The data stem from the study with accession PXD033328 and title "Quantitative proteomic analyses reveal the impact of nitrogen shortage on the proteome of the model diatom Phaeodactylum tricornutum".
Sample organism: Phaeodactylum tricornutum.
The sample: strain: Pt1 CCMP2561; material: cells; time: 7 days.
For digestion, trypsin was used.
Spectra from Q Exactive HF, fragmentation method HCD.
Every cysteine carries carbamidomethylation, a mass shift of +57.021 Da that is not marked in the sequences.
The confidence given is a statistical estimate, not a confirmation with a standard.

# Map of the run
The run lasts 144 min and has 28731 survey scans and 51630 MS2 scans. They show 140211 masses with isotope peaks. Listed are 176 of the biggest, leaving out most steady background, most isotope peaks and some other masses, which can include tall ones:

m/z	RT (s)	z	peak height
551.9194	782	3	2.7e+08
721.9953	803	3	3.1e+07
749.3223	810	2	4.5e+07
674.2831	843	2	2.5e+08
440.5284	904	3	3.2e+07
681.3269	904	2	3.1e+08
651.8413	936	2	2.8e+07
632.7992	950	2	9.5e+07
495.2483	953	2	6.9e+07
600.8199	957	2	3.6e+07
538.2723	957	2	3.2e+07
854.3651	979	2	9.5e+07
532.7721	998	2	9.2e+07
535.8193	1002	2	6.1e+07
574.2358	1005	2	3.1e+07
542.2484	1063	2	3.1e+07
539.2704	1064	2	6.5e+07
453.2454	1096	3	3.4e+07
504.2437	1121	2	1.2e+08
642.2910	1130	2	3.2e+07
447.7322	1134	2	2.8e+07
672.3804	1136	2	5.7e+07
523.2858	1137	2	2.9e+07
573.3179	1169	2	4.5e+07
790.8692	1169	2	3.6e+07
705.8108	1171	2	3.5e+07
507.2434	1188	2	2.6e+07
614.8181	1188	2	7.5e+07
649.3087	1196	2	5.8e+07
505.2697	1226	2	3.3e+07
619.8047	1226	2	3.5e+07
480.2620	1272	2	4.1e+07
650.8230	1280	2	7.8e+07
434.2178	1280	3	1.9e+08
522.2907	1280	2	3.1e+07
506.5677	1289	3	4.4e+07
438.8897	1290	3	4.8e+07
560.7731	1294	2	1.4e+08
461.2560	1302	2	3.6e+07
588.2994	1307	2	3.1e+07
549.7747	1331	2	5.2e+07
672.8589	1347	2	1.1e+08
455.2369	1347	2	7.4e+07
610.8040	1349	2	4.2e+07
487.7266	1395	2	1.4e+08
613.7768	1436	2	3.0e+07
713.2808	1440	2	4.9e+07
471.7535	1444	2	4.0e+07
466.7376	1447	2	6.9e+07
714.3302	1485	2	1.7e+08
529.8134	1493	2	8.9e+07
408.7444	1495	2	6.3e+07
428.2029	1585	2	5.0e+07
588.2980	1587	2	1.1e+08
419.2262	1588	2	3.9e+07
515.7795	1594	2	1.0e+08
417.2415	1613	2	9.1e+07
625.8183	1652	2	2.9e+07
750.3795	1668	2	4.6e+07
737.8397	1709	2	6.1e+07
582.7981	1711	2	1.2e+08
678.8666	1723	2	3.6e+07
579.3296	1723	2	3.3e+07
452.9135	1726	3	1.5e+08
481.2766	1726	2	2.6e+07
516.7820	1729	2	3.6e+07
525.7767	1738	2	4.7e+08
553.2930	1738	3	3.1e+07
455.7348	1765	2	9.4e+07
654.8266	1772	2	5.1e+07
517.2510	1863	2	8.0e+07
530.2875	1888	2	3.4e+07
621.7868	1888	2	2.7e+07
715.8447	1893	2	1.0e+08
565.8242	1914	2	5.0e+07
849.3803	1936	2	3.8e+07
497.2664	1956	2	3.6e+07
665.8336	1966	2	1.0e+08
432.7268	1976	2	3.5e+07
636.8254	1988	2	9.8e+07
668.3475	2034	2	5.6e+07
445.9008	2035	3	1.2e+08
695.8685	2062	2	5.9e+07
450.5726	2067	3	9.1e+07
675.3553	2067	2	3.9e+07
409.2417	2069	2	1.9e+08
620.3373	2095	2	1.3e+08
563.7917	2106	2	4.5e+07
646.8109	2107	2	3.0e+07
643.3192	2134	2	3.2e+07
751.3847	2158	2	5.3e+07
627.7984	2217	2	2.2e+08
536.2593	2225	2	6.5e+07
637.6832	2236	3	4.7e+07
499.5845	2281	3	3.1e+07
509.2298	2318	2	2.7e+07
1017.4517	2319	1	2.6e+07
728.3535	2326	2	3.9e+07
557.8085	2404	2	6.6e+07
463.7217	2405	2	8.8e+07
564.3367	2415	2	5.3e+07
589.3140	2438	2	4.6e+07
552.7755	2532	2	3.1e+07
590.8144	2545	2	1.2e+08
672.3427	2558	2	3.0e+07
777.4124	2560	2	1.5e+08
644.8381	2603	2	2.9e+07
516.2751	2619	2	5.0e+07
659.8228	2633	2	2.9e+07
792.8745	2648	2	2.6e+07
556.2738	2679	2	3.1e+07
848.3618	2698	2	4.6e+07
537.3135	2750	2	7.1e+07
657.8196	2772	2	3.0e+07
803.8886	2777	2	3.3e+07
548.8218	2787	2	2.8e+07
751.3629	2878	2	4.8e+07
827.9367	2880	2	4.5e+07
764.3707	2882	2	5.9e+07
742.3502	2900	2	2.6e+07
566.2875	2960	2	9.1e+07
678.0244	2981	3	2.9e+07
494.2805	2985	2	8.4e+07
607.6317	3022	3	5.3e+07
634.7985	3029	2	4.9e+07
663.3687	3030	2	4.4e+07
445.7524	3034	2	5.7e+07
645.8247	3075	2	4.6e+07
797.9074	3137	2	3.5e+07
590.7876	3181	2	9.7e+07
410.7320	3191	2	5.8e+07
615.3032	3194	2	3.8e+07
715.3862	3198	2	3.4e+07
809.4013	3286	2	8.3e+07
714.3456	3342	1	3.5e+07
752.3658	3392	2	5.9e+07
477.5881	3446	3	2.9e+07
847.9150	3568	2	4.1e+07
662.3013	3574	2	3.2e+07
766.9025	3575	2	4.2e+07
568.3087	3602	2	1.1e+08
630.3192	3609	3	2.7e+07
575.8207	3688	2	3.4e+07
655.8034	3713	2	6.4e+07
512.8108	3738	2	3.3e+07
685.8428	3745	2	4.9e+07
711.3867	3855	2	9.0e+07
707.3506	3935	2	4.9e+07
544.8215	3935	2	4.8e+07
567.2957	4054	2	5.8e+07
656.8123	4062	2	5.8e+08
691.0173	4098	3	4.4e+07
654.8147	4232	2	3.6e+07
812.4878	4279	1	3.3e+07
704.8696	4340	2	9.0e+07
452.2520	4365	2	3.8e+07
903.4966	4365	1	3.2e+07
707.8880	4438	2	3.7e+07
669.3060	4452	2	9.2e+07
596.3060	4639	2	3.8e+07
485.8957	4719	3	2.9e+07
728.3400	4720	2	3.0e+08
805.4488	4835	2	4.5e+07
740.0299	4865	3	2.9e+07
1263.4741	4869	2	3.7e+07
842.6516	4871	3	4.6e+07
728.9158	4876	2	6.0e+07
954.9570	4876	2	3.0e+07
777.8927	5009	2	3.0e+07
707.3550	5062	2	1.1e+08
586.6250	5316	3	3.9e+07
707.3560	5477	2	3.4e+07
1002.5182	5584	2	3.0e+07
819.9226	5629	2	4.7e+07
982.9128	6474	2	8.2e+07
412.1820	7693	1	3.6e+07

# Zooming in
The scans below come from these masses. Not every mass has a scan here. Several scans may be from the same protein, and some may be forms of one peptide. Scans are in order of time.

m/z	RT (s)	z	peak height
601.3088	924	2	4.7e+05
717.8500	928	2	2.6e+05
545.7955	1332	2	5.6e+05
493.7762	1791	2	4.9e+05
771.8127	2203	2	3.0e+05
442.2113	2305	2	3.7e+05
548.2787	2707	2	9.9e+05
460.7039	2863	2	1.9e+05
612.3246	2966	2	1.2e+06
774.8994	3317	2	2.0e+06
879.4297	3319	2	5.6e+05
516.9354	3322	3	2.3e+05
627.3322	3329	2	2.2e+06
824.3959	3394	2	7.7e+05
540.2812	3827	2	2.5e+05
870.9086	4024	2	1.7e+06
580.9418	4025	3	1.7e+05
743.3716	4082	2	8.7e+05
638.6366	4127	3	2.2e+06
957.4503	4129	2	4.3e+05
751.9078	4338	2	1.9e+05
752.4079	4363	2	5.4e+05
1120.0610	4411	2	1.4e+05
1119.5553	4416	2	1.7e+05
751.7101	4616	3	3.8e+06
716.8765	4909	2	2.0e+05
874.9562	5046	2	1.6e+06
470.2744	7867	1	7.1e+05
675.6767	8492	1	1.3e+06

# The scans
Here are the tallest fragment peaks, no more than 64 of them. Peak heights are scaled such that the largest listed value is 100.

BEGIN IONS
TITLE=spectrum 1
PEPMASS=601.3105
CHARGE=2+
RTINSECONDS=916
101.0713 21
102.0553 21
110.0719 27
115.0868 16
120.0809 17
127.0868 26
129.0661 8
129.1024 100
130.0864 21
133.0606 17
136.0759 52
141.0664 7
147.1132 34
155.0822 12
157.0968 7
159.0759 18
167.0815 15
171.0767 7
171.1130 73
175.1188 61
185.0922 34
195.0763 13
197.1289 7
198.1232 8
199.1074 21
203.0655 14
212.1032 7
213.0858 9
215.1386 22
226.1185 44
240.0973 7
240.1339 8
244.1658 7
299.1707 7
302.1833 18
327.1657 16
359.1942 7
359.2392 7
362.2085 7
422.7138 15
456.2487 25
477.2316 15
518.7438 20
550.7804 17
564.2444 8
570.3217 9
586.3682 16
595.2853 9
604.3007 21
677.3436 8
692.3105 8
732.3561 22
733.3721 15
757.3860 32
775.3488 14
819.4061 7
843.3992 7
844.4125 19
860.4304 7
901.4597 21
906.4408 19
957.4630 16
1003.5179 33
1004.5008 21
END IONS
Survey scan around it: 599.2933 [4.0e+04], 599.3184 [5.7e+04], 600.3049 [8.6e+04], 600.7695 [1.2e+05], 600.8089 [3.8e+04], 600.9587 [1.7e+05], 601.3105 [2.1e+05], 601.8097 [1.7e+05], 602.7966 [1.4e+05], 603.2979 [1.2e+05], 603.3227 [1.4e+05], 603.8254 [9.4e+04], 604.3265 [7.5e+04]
Peptide matches: {"TPPSAASIDSQK": "90%"}
Peak identities:
| m/z | ion |
|---|---|
| 129.1024 | y(1)-H2O |
| 171.1130 | a(2) |
| 147.1132 | y(1) |
| 1003.5179 | y(10) |
| 101.0713 | Q immonium |
| 130.0864 | y(1)-NH3 |
| 199.1074 | b(2) |
| 906.4408 | y(9) |
| 550.7804 | y(11)^2 |
| 327.1657 | internal-PSAA |
| 477.2316 | y(4) |
| 677.3436 | y(6) |
| 819.4061 | y(8) |
| 362.2085 | y(3) |

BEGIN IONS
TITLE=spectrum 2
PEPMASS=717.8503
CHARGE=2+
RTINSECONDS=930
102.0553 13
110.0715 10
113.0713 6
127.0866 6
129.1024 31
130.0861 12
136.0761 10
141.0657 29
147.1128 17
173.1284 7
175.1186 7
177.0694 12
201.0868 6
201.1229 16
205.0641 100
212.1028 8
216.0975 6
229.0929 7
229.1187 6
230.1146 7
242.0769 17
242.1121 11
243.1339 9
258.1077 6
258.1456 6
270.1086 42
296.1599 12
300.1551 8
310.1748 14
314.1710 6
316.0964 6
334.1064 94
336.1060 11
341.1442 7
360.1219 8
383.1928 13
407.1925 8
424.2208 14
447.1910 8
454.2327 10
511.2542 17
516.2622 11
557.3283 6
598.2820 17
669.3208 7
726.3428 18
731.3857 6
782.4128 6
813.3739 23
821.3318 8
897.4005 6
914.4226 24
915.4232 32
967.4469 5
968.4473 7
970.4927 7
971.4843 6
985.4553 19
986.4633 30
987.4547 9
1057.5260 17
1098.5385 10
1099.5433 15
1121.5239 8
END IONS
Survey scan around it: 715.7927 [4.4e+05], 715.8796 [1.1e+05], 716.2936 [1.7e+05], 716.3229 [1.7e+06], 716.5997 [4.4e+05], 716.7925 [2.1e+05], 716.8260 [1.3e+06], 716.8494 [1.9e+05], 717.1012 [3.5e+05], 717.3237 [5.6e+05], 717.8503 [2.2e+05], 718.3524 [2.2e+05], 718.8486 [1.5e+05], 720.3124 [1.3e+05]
Peptide matches: {"[+42.0106]-ASISSTDSKPM[+15.9949]PR": "90%"}
Peak identities:
| m/z | ion |
|---|---|
| 1057.5260 | y(10)-CH4SO |
| 383.1928 | b(4)-H2O |
| 296.1599 | b(3)-H2O |
| 516.2622 | y(4) |
| 1121.5239 | y(10) |
| 970.4927 | y(9)-CH4SO |
| 175.1186 | y(1) |
| 731.3857 | y(6) |
| 201.0868 | b(2) |
| 314.1710 | b(3) |
| 782.4128 | y(7)-CH4SO |
Likely interfering peptide: M[+15.9949]GELATSGASSNYK [z=2] - y(1) 147.1128, b(2) 205.0641, y(2) 310.1748, b(3) 334.1064, y(3) 424.2208, b(4) 447.1910, y(4) 511.2542, y(5) 598.2820, y(6) 669.3208, y(7) 726.3428, y(8) 813.3739, y(9) 914.4226, y(10) 985.4553, y(11) 1098.5385

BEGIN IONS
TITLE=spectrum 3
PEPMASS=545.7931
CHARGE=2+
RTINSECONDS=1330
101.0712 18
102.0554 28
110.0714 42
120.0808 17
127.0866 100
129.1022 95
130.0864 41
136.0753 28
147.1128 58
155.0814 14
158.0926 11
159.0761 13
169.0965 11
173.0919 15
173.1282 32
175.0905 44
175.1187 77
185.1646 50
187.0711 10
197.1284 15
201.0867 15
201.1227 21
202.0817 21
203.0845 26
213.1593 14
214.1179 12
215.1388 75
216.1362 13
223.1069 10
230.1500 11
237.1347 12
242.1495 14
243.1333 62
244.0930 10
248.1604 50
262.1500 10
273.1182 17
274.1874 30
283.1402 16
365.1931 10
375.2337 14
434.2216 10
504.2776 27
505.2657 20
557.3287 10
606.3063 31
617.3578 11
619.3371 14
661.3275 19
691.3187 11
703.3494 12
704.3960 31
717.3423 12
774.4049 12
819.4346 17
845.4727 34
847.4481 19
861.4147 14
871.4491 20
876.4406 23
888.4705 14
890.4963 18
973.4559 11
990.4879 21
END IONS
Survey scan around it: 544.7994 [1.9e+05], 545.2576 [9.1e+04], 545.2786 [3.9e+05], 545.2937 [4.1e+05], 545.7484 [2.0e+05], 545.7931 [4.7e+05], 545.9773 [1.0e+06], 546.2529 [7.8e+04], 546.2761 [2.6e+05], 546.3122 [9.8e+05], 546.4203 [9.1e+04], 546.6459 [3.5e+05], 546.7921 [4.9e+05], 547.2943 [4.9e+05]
Peptide matches: {"LELQTAADTK with an M+1 precursor": "99%"}
Peak identities:
| m/z | ion |
|---|---|
| 129.1022 | y(1)-H2O |
| 215.1388 | a(2) |
| 243.1333 | b(2) |
| 147.1128 | y(1) |
| 248.1604 | y(2) |
| 130.0864 | y(1)-NH3 |
| 606.3063 | y(6) |
| 102.0554 | E immonium |
| 505.2657 | y(5) |
| 847.4481 | y(8) |
| 101.0712 | Q immonium |
| 717.3423 | y(7)-NH3 |
| 230.1500 | y(2)-H2O |
| 434.2216 | y(4) |

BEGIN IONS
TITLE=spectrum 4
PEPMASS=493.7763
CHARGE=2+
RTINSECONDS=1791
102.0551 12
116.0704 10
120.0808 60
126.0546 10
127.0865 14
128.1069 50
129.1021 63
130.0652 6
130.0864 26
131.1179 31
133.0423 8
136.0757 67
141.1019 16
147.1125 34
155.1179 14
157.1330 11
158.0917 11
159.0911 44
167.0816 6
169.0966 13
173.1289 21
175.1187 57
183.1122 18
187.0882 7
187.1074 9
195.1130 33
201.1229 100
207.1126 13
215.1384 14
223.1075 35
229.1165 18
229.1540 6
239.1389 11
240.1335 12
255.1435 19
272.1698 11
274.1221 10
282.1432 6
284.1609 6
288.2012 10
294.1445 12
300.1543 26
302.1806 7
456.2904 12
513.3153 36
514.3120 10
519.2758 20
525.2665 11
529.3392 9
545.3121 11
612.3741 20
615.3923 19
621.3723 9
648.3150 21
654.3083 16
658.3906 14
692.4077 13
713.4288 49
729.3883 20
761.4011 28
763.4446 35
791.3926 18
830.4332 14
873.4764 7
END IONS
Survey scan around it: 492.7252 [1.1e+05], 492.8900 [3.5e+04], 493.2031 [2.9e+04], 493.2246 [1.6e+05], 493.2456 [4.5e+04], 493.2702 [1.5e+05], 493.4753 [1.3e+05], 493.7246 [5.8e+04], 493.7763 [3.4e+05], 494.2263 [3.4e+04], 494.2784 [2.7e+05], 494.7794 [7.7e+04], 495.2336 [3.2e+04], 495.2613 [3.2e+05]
Peptide matches: {"LCTVGLAPR": "99%"}
Peak identities:
| m/z | ion |
|---|---|
| 175.1187 | y(1) |
| 713.4288 | y(7) |
| 513.3153 | y(5) |
| 612.3741 | y(6) |
| 255.1435 | y(2)-NH3 |
| 456.2904 | y(4) |
| 272.1698 | y(2) |
| 158.0917 | y(1)-NH3 |
| 274.1221 | b(2) |
| 133.0423 | C(cam) immonium |
| 873.4764 | y(8) |

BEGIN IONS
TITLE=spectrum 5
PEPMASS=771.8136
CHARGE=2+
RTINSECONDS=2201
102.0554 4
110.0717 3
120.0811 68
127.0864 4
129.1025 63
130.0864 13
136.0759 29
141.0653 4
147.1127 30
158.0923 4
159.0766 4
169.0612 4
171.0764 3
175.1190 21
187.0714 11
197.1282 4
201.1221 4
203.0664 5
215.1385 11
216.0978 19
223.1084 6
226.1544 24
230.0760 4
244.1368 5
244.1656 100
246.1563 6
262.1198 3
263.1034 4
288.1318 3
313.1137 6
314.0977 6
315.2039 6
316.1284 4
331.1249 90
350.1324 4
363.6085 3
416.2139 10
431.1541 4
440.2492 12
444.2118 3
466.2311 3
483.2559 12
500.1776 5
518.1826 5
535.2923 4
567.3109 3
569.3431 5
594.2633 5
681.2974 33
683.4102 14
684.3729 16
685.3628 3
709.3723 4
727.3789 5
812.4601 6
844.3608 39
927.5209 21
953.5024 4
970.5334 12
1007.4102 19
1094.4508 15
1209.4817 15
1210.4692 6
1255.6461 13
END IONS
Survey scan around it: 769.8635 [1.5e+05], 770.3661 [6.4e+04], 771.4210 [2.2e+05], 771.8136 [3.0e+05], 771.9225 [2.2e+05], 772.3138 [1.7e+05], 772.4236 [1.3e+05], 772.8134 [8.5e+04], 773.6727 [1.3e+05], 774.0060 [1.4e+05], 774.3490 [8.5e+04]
Peptide matches: {"EGFDSYYSCSTAR": "99%"}
Peak identities:
| m/z | ion |
|---|---|
| 120.0811 | F immonium |
| 844.3608 | y(7) |
| 681.2974 | y(6) |
| 136.0759 | Y immonium |
| 175.1190 | y(1) |
| 1007.4102 | y(8) |
| 1094.4508 | y(9) |
| 1209.4817 | y(10) |
| 187.0714 | b(2) |
| 246.1563 | y(2) |
| 594.2633 | y(5) |
| 518.1826 | b(5)-H2O |
| 350.1324 | internal-FDS |
| 159.0766 | a(2) |
| 158.0923 | y(1)-NH3 |
| 316.1284 | b(3)-H2O |
| 431.1541 | b(4)-H2O |
| 102.0554 | a(1) |
| 169.0612 | b(2)-H2O |

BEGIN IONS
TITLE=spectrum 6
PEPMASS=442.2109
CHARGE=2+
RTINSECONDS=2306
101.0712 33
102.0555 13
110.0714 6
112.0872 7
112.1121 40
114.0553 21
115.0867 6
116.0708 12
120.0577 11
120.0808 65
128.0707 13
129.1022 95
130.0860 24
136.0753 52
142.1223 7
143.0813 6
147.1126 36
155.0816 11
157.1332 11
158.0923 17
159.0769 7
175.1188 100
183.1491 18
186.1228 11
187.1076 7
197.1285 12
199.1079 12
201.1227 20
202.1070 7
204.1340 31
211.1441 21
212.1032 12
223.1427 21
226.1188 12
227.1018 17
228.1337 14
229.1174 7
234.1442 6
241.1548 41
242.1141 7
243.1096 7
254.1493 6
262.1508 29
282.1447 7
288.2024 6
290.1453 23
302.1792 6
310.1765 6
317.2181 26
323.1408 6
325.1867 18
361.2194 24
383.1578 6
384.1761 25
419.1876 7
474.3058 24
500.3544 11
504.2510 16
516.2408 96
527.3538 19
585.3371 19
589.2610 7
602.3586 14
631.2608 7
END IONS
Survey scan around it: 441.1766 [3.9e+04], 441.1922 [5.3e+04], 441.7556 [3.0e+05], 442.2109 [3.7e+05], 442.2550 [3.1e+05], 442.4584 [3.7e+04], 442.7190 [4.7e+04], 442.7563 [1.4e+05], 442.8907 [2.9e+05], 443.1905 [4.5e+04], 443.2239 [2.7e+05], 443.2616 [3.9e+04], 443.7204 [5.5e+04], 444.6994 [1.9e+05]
Peptide matches: {"KDDAYSGK": "35%", "another sequence or form": "65%"}
Peak identities:
| m/z | ion |
|---|---|
| 129.1022 | y(1)-H2O |
| 136.0753 | Y immonium |
| 147.1126 | y(1) |
| 204.1340 | y(2) |
| 130.0860 | y(1)-NH3 |
| 227.1018 | b(2)-NH3 |
| 226.1188 | b(2)-H2O |
| 186.1228 | y(2)-H2O |
| 187.1076 | y(2)-NH3 |

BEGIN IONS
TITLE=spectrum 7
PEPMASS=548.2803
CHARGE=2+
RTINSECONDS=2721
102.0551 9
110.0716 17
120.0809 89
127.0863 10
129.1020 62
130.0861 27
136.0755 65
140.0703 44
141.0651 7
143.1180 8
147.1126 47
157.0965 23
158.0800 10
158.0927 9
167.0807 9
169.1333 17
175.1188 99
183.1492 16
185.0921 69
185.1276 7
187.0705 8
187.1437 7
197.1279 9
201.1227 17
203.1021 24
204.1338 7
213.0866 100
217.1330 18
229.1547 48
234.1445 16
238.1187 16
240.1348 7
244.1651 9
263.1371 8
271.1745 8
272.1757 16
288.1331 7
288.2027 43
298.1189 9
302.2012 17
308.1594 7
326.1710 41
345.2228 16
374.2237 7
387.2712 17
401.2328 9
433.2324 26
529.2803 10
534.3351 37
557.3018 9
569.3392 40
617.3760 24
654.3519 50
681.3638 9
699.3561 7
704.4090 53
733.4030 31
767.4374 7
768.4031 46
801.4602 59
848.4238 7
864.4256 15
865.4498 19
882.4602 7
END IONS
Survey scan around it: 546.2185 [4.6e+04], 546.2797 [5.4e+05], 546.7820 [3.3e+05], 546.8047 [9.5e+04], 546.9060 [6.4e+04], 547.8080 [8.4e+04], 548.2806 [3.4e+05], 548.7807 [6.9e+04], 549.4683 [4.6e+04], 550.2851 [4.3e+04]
Peptide matches: {"ETPSM[+15.9949]FVLR": "99%"}
Peak identities:
| m/z | ion |
|---|---|
| 213.0866 | b(2)-H2O |
| 175.1188 | y(1) |
| 120.0809 | F immonium |
| 801.4602 | y(7)-CH4SO |
| 704.4090 | y(6)-CH4SO |
| 768.4031 | y(6) |
| 288.2027 | y(2) |
| 534.3351 | y(4) |
| 433.2324 | y(7)^2 |
| 203.1021 | a(2) |
| 617.3760 | y(5)-CH4SO |
| 865.4498 | y(7) |
| 387.2712 | y(3) |
| 401.2328 | y(7)-CH4SO^2 |
| 158.0927 | y(1)-NH3 |
| 681.3638 | y(5) |
| 102.0551 | a(1) |
| 271.1745 | y(2)-NH3 |
| 848.4238 | y(7)-NH3 |

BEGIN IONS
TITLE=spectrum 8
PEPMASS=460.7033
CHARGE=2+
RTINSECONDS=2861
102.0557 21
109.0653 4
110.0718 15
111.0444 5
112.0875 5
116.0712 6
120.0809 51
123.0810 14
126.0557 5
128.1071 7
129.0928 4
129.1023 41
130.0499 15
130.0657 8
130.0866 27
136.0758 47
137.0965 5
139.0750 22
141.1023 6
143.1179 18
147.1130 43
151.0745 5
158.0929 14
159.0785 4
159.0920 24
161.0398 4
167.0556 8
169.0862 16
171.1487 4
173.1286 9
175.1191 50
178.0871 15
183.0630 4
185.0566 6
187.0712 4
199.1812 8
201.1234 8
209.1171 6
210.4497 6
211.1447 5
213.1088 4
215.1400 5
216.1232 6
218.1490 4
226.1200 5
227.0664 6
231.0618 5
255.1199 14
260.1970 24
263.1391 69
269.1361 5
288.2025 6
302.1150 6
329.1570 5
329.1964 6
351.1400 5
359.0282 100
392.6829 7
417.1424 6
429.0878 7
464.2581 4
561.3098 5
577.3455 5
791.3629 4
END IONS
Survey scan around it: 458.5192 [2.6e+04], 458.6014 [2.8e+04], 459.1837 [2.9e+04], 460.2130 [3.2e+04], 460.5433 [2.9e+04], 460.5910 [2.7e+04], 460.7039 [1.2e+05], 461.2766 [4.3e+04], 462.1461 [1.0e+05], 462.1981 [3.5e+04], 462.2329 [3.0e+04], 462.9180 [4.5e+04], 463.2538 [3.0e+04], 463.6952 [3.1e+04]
Peptide matches: {"[+42.0106]-SDDWDLK": "95%"}
Peak identities:
| m/z | ion |
|---|---|
| 147.1130 | y(1) |
| 129.1023 | y(1)-H2O |
| 130.0866 | y(1)-NH3 |
| 159.0920 | W immonium |
| 260.1970 | y(2) |
| 102.0557 | a(1) |
| 130.0499 | b(1) |
| 227.0664 | b(2)-H2O |
| 561.3098 | y(4) |
| 791.3629 | y(6) |

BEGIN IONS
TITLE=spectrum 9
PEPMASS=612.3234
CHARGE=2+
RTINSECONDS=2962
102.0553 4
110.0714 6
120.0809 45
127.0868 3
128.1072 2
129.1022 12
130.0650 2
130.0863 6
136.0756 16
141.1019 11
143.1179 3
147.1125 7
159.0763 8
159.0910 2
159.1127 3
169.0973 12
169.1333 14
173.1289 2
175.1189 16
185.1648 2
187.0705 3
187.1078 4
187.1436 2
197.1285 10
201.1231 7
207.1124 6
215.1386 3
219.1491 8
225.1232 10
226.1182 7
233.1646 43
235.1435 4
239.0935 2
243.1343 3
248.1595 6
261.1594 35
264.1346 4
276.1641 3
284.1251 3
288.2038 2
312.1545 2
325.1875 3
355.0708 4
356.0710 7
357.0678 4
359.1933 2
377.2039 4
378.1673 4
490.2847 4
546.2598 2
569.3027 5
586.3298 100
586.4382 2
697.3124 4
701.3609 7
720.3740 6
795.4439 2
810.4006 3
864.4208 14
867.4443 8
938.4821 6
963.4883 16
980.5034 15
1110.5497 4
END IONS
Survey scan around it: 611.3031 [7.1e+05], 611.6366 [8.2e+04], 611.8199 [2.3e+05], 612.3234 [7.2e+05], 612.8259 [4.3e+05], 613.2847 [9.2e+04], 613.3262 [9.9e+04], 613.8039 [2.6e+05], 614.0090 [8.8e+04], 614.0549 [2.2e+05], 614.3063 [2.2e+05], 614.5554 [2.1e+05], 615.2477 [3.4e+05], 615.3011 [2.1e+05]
Peptide matches: {"IFVYDPQVSR": "99%"}
Peak identities:
| m/z | ion |
|---|---|
| 586.3298 | y(5) |
| 120.0809 | F immonium |
| 233.1646 | a(2) |
| 261.1594 | b(2) |
| 136.0756 | Y immonium |
| 963.4883 | y(8) |
| 175.1189 | y(1) |
| 864.4208 | y(7) |
| 169.0973 | internal-VS-H2O |
| 701.3609 | y(6) |
| 226.1182 | internal-PQ |
| 569.3027 | y(5)-NH3 |
| 378.1673 | internal-VYD |
| 187.1078 | internal-VS |
| 1110.5497 | y(9) |
| 325.1875 | internal-PQV |
| 159.1127 | internal-VS-CO |

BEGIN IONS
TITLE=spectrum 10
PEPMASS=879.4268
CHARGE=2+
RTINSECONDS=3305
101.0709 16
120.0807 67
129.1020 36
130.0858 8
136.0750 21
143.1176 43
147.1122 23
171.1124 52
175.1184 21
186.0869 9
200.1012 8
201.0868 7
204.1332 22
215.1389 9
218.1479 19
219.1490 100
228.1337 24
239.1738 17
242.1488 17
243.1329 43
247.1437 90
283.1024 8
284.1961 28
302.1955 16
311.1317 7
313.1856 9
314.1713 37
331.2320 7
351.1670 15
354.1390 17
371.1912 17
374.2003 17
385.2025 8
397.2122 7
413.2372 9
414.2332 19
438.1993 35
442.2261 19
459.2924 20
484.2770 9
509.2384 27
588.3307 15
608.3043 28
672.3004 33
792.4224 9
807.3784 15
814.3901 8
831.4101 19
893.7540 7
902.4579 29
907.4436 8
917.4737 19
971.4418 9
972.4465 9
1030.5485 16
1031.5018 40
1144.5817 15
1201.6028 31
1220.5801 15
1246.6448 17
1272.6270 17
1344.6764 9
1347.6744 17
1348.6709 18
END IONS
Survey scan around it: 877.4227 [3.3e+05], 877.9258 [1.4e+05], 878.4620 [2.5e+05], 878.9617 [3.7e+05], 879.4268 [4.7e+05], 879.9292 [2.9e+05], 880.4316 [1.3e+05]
Peptide matches: {"FVVQGNAADAIYASM[+15.9949]GK": "99%"}
Peak identities:
| m/z | ion |
|---|---|
| 219.1490 | a(2) |
| 247.1437 | b(2) |
| 120.0807 | F immonium |
| 129.1020 | y(1)-H2O |
| 438.1993 | y(4) |
| 672.3004 | y(6) |
| 608.3043 | y(6)-CH4SO |
| 509.2384 | y(5) |
| 147.1122 | y(1) |
| 204.1332 | y(2) |
| 136.0750 | Y immonium |
| 371.1912 | internal-ADAI |
| 374.2003 | y(4)-CH4SO |
| 101.0709 | Q immonium |
| 1220.5801 | y(13)-CH4SO |
| 351.1670 | y(3) |
| 972.4465 | y(9) 13C |
| 971.4418 | y(9) |
| 792.4224 | y(8)-CH4SO |
| 130.0858 | y(1)-NH3 |
| 907.4436 | y(9)-CH4SO |
Likely interfering peptide: AVIEAAGLEANEEQLAK [z=2] - b(2) 171.1124, y(2) 218.1479, b(3) 284.1961, y(3) 331.2320, b(4) 413.2372, y(4) 459.2924, b(5) 484.2770, y(5) 588.3307, y(8) 902.4579, y(9) 1031.5018, y(10) 1144.5817, y(11) 1201.6028

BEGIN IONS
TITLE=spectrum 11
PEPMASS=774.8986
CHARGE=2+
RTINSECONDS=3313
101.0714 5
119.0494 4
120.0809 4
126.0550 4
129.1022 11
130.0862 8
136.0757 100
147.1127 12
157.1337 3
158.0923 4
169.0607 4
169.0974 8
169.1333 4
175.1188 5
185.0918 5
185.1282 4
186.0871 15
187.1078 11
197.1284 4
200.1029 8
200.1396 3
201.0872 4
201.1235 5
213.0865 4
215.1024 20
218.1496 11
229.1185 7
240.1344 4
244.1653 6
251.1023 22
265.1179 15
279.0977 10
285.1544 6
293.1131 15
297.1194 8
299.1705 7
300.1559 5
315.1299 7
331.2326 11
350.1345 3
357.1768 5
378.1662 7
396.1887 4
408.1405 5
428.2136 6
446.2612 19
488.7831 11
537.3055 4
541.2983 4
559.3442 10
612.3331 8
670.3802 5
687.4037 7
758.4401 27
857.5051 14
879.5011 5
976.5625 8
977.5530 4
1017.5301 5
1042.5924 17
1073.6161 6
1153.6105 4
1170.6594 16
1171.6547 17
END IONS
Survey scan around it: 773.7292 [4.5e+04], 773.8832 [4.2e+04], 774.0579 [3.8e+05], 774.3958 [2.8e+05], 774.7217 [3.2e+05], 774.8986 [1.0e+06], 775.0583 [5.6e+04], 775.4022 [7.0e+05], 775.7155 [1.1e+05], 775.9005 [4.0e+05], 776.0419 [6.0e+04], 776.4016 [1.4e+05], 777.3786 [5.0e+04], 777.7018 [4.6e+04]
Peptide matches: {"VDYEGQVAQIDLAK": "99%"}
Peak identities:
| m/z | ion |
|---|---|
| 136.0757 | Y immonium |
| 758.4401 | y(7) |
| 251.1023 | internal-DY-CO |
| 215.1024 | b(2) |
| 446.2612 | y(4) |
| 1042.5924 | y(10) |
| 186.0871 | internal-GQ |
| 265.1179 | internal-YE-CO |
| 293.1131 | internal-YE |
| 857.5051 | y(8) |
| 147.1127 | y(1) |
| 187.1078 | a(2) |
| 331.2326 | y(3) |
| 218.1496 | y(2) |
| 129.1022 | y(1)-H2O |
| 559.3442 | y(5) |
| 279.0977 | internal-DY |
| 130.0862 | y(1)-NH3 |
| 200.1029 | internal-AQ |
| 297.1194 | internal-EGQ-H2O |
| 315.1299 | internal-EGQ |
| 299.1705 | internal-QVA |
| 378.1662 | b(3) |
| 687.4037 | y(6) |
| 229.1185 | internal-ID |
| 285.1544 | internal-GQV |
| 428.2136 | internal-AQID |
| 300.1559 | internal-DLA |
| 670.3802 | y(6)-NH3 |
| 408.1405 | internal-DYE |
| 101.0714 | Q immonium |
| 201.1235 | y(2)-NH3 |
| 357.1768 | internal-QID |
| 158.0923 | internal-GQ-CO |
| 1153.6105 | y(11)-H2O |
| 185.1282 | internal-LA |
| 350.1345 | internal-YEG |
| 157.1337 | internal-LA-CO |
| 200.1396 | y(2)-H2O |

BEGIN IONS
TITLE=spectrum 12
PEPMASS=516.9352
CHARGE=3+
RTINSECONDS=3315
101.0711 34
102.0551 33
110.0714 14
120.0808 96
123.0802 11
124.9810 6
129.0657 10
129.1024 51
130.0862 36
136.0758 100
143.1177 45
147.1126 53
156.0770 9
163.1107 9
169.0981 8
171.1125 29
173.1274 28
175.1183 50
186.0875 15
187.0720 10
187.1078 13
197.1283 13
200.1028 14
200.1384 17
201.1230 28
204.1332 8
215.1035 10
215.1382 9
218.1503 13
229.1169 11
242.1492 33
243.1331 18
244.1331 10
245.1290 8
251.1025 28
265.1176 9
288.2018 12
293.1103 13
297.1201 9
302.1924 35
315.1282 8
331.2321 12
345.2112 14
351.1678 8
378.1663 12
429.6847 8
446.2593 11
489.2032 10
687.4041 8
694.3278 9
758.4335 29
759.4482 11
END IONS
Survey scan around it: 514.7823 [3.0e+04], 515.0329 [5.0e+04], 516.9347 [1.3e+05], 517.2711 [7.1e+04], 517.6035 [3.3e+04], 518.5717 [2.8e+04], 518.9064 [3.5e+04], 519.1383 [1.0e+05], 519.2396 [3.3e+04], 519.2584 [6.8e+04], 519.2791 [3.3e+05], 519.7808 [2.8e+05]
The same neutral mass as scan 11, at another charge and at about the same time. The peaks in common include that scan's b(2), b(3), y(1), y(2), y(3), y(4), y(6) and y(7).
Peptide matches: {"VDYEGQVAQIDLAK": "99%"}
Peak identities:
| m/z | ion |
|---|---|
| 136.0758 | Y immonium |
| 147.1126 | y(1) |
| 129.1024 | y(1)-H2O |
| 130.0862 | y(1)-NH3 |
| 101.0711 | Q immonium |
| 102.0551 | E immonium |
| 758.4335 | y(7) |
| 201.1230 | y(2)-NH3 |
| 200.1384 | y(2)-H2O |
| 187.1078 | a(2) |
| 218.1503 | y(2) |
| 331.2321 | y(3) |
| 378.1663 | b(3) |
| 446.2593 | y(4) |
| 489.2032 | b(4)-H2O |
| 215.1035 | b(2) |
| 297.1201 | internal-EGQ-H2O |
| 687.4041 | y(6) |
| 315.1282 | internal-EGQ |

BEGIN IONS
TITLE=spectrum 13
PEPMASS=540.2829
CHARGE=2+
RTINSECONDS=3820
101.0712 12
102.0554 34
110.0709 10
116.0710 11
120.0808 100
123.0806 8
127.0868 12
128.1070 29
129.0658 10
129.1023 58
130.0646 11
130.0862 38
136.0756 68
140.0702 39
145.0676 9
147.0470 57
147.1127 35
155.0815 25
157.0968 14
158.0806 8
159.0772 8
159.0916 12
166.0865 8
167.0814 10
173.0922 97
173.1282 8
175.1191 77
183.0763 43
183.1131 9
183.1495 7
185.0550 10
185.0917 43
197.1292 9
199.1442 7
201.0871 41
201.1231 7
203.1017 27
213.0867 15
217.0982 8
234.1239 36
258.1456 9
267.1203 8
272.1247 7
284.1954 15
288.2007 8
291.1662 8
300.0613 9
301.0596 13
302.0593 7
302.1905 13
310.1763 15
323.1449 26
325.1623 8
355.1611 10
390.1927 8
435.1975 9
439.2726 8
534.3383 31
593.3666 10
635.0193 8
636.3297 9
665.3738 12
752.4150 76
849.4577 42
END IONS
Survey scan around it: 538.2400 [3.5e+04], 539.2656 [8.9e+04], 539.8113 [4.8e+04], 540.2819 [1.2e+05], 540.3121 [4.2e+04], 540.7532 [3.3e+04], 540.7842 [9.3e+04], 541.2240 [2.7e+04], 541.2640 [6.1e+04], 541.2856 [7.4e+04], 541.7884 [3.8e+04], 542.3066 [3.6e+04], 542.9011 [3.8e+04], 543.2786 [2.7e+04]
Against scan 7, this peptide measures about 15.99 Da lighter. The peaks in common include scan 7's y(1), y(2) and y(4). Shifted by that mass: that scan's y(5) to 665.3738, y(6) to 752.4150, y(7) to 849.4577.
Peptide matches: {"ETPSMFVLR": "99%"}
Peak identities:
| m/z | ion |
|---|---|
| 120.0808 | F immonium |
| 175.1191 | y(1) |
| 752.4150 | y(6) |
| 849.4577 | y(7) |
| 102.0554 | a(1) |
| 534.3383 | y(4) |
| 203.1017 | a(2) |
| 213.0867 | b(2)-H2O |
| 665.3738 | y(5) |
| 288.2007 | y(2) |

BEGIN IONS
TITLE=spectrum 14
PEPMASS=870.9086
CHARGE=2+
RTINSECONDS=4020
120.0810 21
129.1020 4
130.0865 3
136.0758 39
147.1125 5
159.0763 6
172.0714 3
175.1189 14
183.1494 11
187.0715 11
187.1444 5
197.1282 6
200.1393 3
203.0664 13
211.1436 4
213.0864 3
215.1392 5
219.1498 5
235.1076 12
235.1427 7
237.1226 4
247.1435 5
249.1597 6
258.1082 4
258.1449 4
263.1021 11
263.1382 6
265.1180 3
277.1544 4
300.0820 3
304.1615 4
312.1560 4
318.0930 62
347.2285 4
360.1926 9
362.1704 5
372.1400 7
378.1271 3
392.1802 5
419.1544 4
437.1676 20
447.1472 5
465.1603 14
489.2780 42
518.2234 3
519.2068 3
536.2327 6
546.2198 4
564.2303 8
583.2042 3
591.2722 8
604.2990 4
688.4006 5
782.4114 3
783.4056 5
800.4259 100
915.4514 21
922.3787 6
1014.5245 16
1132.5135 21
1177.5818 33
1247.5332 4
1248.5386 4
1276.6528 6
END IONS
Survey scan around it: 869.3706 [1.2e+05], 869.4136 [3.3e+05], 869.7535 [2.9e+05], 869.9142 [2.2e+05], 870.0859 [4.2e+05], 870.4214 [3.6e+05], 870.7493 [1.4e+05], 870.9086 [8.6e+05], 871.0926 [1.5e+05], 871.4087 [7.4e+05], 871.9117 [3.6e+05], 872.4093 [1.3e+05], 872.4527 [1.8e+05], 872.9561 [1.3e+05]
Peptide matches: {"LTYLDPLSEDASEER with an M+3 precursor": "90%"}
Peak identities:
| m/z | ion |
|---|---|
| 136.0758 | Y immonium |
| 1132.5135 | y(10) |
| 1014.5245 | b(9)-H2O |
| 175.1189 | y(1) |
| 360.1926 | b(3)-H2O |
| 591.2722 | y(5) |
| 197.1282 | b(2)-H2O |
| 922.3787 | y(8) |
| 215.1392 | b(2) |
| 392.1802 | internal-YLD |
| 187.1444 | a(2) |
| 1248.5386 | y(11) 13C |
| 304.1615 | y(2) |
| 1247.5332 | y(11) |

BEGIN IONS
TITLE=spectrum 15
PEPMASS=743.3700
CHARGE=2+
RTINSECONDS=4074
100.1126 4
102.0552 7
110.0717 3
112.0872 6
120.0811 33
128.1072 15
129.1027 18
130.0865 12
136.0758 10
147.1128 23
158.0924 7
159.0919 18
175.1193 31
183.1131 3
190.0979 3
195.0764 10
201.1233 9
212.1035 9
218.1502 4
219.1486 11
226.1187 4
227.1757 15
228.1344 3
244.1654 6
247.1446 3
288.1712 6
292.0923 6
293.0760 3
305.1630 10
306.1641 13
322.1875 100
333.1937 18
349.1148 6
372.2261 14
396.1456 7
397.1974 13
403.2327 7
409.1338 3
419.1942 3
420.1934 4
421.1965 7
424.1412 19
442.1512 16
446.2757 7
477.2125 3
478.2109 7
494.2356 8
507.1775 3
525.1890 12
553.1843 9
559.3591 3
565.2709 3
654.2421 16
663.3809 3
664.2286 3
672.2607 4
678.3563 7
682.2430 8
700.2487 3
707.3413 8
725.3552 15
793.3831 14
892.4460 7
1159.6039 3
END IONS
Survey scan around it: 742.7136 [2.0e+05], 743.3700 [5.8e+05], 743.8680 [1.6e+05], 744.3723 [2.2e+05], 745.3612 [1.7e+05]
Peptide matches: {"NPDGSGNGDILLWK": "90%"}
Peak identities:
| m/z | ion |
|---|---|
| 147.1128 | y(1) |
| 129.1027 | y(1)-H2O |
| 333.1937 | y(2) |
| 159.0919 | W immonium |
| 130.0865 | y(1)-NH3 |
| 195.0764 | b(2)-NH3 |
| 212.1035 | b(2) |
| 682.2430 | b(8)-NH3 |
| 446.2757 | y(3) |
| 1159.6039 | y(11) |
| 559.3591 | y(4) |

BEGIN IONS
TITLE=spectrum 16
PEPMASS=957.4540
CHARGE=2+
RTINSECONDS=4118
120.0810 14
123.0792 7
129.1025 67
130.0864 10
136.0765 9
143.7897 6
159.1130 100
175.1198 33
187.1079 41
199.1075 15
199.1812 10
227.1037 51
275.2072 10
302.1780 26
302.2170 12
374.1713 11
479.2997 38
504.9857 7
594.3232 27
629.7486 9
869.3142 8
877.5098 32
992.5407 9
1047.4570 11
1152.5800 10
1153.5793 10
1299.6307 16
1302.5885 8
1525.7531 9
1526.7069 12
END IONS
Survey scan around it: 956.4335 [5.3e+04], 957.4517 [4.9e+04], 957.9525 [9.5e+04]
Peptide matches: {"SVSDPEFCDGLIDGFKK": "99%"}
Peak identities:
| m/z | ion |
|---|---|
| 159.1130 | a(2) |
| 129.1025 | y(1)-H2O |
| 227.1037 | internal-PE |
| 187.1079 | b(2) |
| 479.2997 | y(4) |
| 877.5098 | y(8) |
| 594.3232 | y(5) |
| 1299.6307 | y(11) |
| 199.1075 | internal-PE-CO |
| 120.0810 | F immonium |
| 374.1713 | internal-PEF |
| 130.0864 | y(1)-NH3 |
| 275.2072 | y(2) |
| 1153.5793 | y(10) 13C |
| 1152.5800 | y(10) |
| 992.5407 | y(9) |
| 1525.7531 | y(13) |
| 1302.5885 | b(12)-H2O |

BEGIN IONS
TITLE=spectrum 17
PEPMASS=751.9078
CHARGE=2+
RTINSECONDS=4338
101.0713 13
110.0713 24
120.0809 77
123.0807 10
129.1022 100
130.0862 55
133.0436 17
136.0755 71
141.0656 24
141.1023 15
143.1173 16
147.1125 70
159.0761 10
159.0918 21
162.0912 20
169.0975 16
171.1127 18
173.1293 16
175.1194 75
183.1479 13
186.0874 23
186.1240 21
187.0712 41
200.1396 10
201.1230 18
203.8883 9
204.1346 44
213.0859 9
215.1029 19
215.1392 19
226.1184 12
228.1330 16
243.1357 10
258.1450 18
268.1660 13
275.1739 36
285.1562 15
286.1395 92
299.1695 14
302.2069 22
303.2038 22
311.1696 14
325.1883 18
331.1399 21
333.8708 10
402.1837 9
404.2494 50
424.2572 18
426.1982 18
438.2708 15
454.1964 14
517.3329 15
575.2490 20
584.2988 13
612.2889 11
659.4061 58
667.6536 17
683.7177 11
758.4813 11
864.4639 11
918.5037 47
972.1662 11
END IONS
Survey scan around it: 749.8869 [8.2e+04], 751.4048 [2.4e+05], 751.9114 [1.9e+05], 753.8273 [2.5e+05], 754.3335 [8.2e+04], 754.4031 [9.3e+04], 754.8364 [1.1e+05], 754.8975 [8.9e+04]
Peptide matches: {"ADVANLCVAALTVGK with an M+1 precursor": "99%"}
Peak identities:
| m/z | ion |
|---|---|
| 129.1022 | y(1)-H2O |
| 286.1395 | b(3) |
| 147.1125 | y(1) |
| 659.4061 | y(7) |
| 130.0862 | y(1)-NH3 |
| 404.2494 | y(4) |
| 918.5037 | y(9) |
| 204.1346 | y(2) |
| 187.0712 | b(2) |
| 303.2038 | y(3) |
| 331.1399 | internal-CVA |
| 186.1240 | y(2)-H2O |
| 258.1450 | a(3) |
| 133.0436 | C(cam) immonium |
| 517.3329 | y(5) |
| 285.1562 | internal-VAN |
| 299.1695 | internal-ANL |
| 454.1964 | b(5)-NH3 |
| 584.2988 | b(6) |
| 758.4813 | y(8) |
| 159.0761 | a(2) |

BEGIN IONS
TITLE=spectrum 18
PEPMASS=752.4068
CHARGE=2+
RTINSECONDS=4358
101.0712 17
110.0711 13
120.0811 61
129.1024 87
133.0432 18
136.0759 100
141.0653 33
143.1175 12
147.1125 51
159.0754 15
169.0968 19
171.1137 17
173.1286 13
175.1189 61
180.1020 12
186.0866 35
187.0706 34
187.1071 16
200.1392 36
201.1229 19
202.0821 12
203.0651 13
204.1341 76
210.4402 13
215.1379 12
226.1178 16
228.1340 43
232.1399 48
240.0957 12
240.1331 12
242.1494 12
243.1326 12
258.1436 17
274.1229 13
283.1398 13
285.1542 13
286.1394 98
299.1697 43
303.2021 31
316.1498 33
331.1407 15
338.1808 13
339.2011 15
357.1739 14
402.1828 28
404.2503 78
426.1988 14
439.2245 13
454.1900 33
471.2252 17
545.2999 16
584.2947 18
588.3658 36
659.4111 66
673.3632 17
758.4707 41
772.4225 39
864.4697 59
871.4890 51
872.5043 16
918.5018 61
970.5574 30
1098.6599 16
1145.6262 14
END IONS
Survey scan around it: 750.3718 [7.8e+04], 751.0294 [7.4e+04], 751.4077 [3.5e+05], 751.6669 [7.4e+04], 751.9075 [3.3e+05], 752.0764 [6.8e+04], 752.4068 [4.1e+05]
Peptide matches: {"ADVANLCVAALTVGK with an M+2 precursor": "99%"}
Peak identities:
| m/z | ion |
|---|---|
| 286.1394 | b(3) |
| 129.1024 | y(1)-H2O |
| 404.2503 | y(4) |
| 204.1341 | y(2) |
| 659.4111 | y(7) |
| 918.5018 | y(9) |
| 147.1125 | y(1) |
| 299.1697 | internal-ANL |
| 758.4707 | y(8) |
| 588.3658 | y(6) |
| 187.0706 | b(2) |
| 454.1900 | b(5)-NH3 |
| 303.2021 | y(3) |
| 584.2947 | b(6) |
| 133.0432 | C(cam) immonium |
| 471.2252 | b(5) |
| 258.1436 | a(3) |
| 187.1071 | y(2)-NH3 |
| 159.0754 | a(2) |
| 331.1407 | internal-CVA |
| 1145.6262 | y(11) |
| 357.1739 | b(4) |
| 285.1542 | internal-VAN |
| 242.1494 | internal-VAA |

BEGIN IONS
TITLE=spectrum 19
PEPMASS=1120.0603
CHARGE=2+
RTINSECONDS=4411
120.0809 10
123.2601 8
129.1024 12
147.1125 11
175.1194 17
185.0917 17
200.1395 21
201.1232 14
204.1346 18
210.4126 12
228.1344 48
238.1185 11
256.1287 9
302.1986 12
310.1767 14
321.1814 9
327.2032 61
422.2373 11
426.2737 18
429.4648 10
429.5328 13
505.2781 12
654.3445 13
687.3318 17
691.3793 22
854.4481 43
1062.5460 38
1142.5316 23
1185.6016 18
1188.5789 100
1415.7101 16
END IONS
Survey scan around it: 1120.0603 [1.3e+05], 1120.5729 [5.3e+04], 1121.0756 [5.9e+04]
Peptide matches: {"QVVVVSSM[+15.9949]GGTDPSNFLNSVGK with an M+1 precursor": "90%"}
Peak identities:
| m/z | ion |
|---|---|
| 327.2032 | b(3) |
| 228.1344 | b(2) |
| 200.1395 | a(2) |
| 204.1346 | y(2) |
| 426.2737 | b(4) |
| 310.1767 | b(3)-NH3 |
| 129.1024 | y(1)-H2O |
| 147.1125 | y(1) |
| 120.0809 | F immonium |

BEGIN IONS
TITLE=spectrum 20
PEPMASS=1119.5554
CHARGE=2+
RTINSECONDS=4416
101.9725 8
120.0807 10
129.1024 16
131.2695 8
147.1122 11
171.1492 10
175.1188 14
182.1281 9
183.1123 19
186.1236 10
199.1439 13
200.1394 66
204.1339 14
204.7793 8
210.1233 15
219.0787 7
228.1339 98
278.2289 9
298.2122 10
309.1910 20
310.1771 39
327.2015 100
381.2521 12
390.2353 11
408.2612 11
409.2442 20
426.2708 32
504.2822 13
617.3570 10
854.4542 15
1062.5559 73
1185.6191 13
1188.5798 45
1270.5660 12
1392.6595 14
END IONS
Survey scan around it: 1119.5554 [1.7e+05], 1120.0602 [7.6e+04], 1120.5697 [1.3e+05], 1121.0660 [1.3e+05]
Peptide matches: {"QVVVVSSM[+15.9949]GGTDPSNFLNSVGK": "90%"}
Peak identities:
| m/z | ion |
|---|---|
| 327.2015 | b(3) |
| 228.1339 | b(2) |
| 1062.5559 | y(10) |
| 200.1394 | a(2) |
| 310.1771 | b(3)-NH3 |
| 426.2708 | b(4) |
| 409.2442 | b(4)-NH3 |
| 309.1910 | b(3)-H2O |
| 129.1024 | y(1)-H2O |
| 210.1233 | b(2)-H2O |
| 204.1339 | y(2) |
| 1392.6595 | y(14) |
| 199.1439 | internal-VV |
| 504.2822 | y(5) |
| 390.2353 | y(4) |
| 147.1122 | y(1) |
| 408.2612 | b(4)-H2O |
| 120.0807 | F immonium |
| 617.3570 | y(6) |
| 171.1492 | internal-VV-CO |
| 186.1236 | y(2)-H2O |
| 298.2122 | internal-VVV |

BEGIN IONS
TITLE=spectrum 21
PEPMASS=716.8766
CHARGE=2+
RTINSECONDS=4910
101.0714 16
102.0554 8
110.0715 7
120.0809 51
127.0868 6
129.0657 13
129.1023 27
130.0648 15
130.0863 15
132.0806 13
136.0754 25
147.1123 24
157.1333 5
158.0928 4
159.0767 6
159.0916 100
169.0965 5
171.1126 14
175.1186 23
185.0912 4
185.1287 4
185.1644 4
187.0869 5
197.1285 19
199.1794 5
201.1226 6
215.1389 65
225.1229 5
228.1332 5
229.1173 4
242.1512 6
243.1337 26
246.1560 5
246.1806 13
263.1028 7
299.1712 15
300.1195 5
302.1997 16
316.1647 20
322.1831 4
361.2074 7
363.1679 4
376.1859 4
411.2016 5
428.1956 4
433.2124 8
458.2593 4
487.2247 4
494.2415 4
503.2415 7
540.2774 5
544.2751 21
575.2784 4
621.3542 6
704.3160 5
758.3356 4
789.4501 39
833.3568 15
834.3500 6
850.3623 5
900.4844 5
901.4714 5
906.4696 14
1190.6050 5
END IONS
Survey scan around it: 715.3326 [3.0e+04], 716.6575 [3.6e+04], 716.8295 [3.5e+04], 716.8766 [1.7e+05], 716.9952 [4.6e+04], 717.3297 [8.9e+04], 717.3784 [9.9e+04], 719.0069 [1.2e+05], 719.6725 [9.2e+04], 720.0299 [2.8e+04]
Peptide matches: {"EIWSQPAFIDVK": "99%"}
Peak identities:
| m/z | ion |
|---|---|
| 159.0916 | W immonium |
| 215.1389 | a(2) |
| 120.0809 | F immonium |
| 789.4501 | y(7) |
| 129.1023 | y(1)-H2O |
| 243.1337 | b(2) |
| 147.1123 | y(1) |
| 544.2751 | internal-PAFID |
| 316.1647 | internal-PAF |
| 101.0714 | Q immonium |
| 130.0863 | y(1)-NH3 |
| 246.1806 | y(2) |
| 102.0554 | a(1) |
| 361.2074 | y(3) |
| 201.1226 | internal-ID-CO |
| 621.3542 | y(5) |
| 169.0965 | internal-PA |
| 225.1229 | b(2)-H2O |
| 411.2016 | b(3)-H2O |
| 1190.6050 | y(10) |
| 900.4844 | y(8)-NH3 |
| 229.1173 | internal-ID |
| 376.1859 | internal-FID |

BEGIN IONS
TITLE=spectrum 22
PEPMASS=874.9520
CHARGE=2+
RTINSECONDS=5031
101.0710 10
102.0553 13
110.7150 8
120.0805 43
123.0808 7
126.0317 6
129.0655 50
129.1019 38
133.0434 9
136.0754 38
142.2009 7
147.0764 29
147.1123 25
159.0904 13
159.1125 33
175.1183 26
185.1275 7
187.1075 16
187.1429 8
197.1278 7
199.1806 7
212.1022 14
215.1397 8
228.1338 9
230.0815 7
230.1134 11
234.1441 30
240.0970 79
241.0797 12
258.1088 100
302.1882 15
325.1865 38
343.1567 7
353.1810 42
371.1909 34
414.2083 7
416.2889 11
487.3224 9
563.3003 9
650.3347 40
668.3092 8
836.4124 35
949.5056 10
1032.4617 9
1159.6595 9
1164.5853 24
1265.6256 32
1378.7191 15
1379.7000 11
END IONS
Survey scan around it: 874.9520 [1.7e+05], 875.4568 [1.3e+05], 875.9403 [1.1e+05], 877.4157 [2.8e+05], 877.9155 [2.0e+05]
Peptide matches: {"EQILTTNLWSSELSK": "90%"}
Peak identities:
| m/z | ion |
|---|---|
| 258.1088 | b(2) |
| 240.0970 | b(2)-H2O |
| 353.1810 | b(3)-H2O |
| 650.3347 | y(6) |
| 129.1019 | y(1)-H2O |
| 836.4124 | y(7) |
| 371.1909 | b(3) |
| 1265.6256 | y(11) |
| 234.1441 | y(2) |
| 147.1123 | y(1) |
| 1164.5853 | y(10) |
| 1378.7191 | y(12) |
| 102.0553 | a(1) |
| 159.0904 | W immonium |
| 241.0797 | b(2)-NH3 |
| 230.1134 | a(2) |
| 101.0710 | Q immonium |
| 949.5056 | y(8) |
| 563.3003 | y(5) |
| 228.1338 | internal-NL |
| 187.1429 | internal-LT-CO |
| 215.1397 | internal-LT |
| 197.1278 | internal-LT-H2O |

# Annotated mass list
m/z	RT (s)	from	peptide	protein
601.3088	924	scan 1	TPPSAASIDSQK	DNA-(apurinic or apyrimidinic site) endonuclease (B7G334)
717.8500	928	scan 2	[+42.0106]-ASISSTDSKPM[+15.9949]PR	Sugar phosphate phosphatase (A0A8J9XBU4)
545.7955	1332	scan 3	LELQTAADTK with an M+1 precursor	Sugar phosphate phosphatase (A0A8J9XBU4)
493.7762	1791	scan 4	LCTVGLAPR	Mitochondrial phosphate carrier protein (A0A8J9SF90)
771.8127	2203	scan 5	EGFDSYYSCSTAR	DNA-(apurinic or apyrimidinic site) endonuclease (B7G334)
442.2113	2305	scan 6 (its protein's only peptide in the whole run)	KDDAYSGK (only a guess)	Uncharacterized protein (A0A8J9T584), if the peptide is right (rests on one peptide)
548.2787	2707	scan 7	ETPSM[+15.9949]FVLR	UGDH1
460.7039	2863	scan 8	[+42.0106]-SDDWDLK	UGDH1
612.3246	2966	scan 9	IFVYDPQVSR	UGDH1
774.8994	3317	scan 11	VDYEGQVAQIDLAK	NAD(P)-binding domain-containing protein (B5Y5M0)
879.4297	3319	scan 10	FVVQGNAADAIYASM[+15.9949]GK	Mitochondrial phosphate carrier protein (A0A8J9SF90)
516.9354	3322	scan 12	VDYEGQVAQIDLAK	NAD(P)-binding domain-containing protein (B5Y5M0)
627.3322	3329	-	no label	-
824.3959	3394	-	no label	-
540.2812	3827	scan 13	ETPSMFVLR	UGDH1
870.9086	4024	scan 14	LTYLDPLSEDASEER with an M+3 precursor	Sugar phosphate phosphatase (A0A8J9XBU4)
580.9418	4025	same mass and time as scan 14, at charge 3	LTYLDPLSEDASEER with an M+3 precursor	Sugar phosphate phosphatase (A0A8J9XBU4)
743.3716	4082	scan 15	NPDGSGNGDILLWK	NAD(P)-binding domain-containing protein (B5Y5M0)
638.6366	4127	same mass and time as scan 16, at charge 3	SVSDPEFCDGLIDGFKK	Mitochondrial phosphate carrier protein (A0A8J9SF90)
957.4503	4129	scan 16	SVSDPEFCDGLIDGFKK	Mitochondrial phosphate carrier protein (A0A8J9SF90)
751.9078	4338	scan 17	ADVANLCVAALTVGK with an M+1 precursor	NAD(P)-binding domain-containing protein (B5Y5M0)
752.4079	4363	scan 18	ADVANLCVAALTVGK with an M+2 precursor	NAD(P)-binding domain-containing protein (B5Y5M0)
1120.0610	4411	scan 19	QVVVVSSM[+15.9949]GGTDPSNFLNSVGK with an M+1 precursor	NAD(P)-binding domain-containing protein (B5Y5M0)
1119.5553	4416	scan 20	QVVVVSSM[+15.9949]GGTDPSNFLNSVGK	NAD(P)-binding domain-containing protein (B5Y5M0)
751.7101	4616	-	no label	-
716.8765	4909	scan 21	EIWSQPAFIDVK	Sugar phosphate phosphatase (A0A8J9XBU4)
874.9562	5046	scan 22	EQILTTNLWSSELSK	UGDH1
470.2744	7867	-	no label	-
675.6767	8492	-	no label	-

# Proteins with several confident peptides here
- Scans 1 and 5: 2 peptides of DNA-(apurinic or apyrimidinic site) endonuclease (PHATRDRAFT_47361, B7G334). These scans cover residues 99-110 and 227-239 of its 489 residues.
- Scans 2, 3, 14 and 21: 4 peptides of Sugar phosphate phosphatase (PTTT1_LOCUS47000, A0A8J9XBU4). These scans cover residues 2-14, 52-63 and 71-95 of its 446 residues.
- Scans 4, 10 and 16: 3 peptides of Mitochondrial phosphate carrier protein (PTTT1_LOCUS47326, A0A8J9SF90). These scans cover residues 92-108, 137-153 and 219-227 of its 261 residues.
- Scans 7, 8, 9, 13 and 22: 4 peptides of UDP-glucose 6-dehydrogenase (UGDH1, B5Y5J6). These scans cover residues 2-8, 207-221, 348-356 and 365-374 of its 475 residues.
- Scans 11, 12, 15, 17, 18, 19 and 20: 4 peptides of NAD(P)-binding domain-containing protein (PHATR_18769, B5Y5M0). These scans cover residues 168-181, 187-222 and 273-287 of its 294 residues.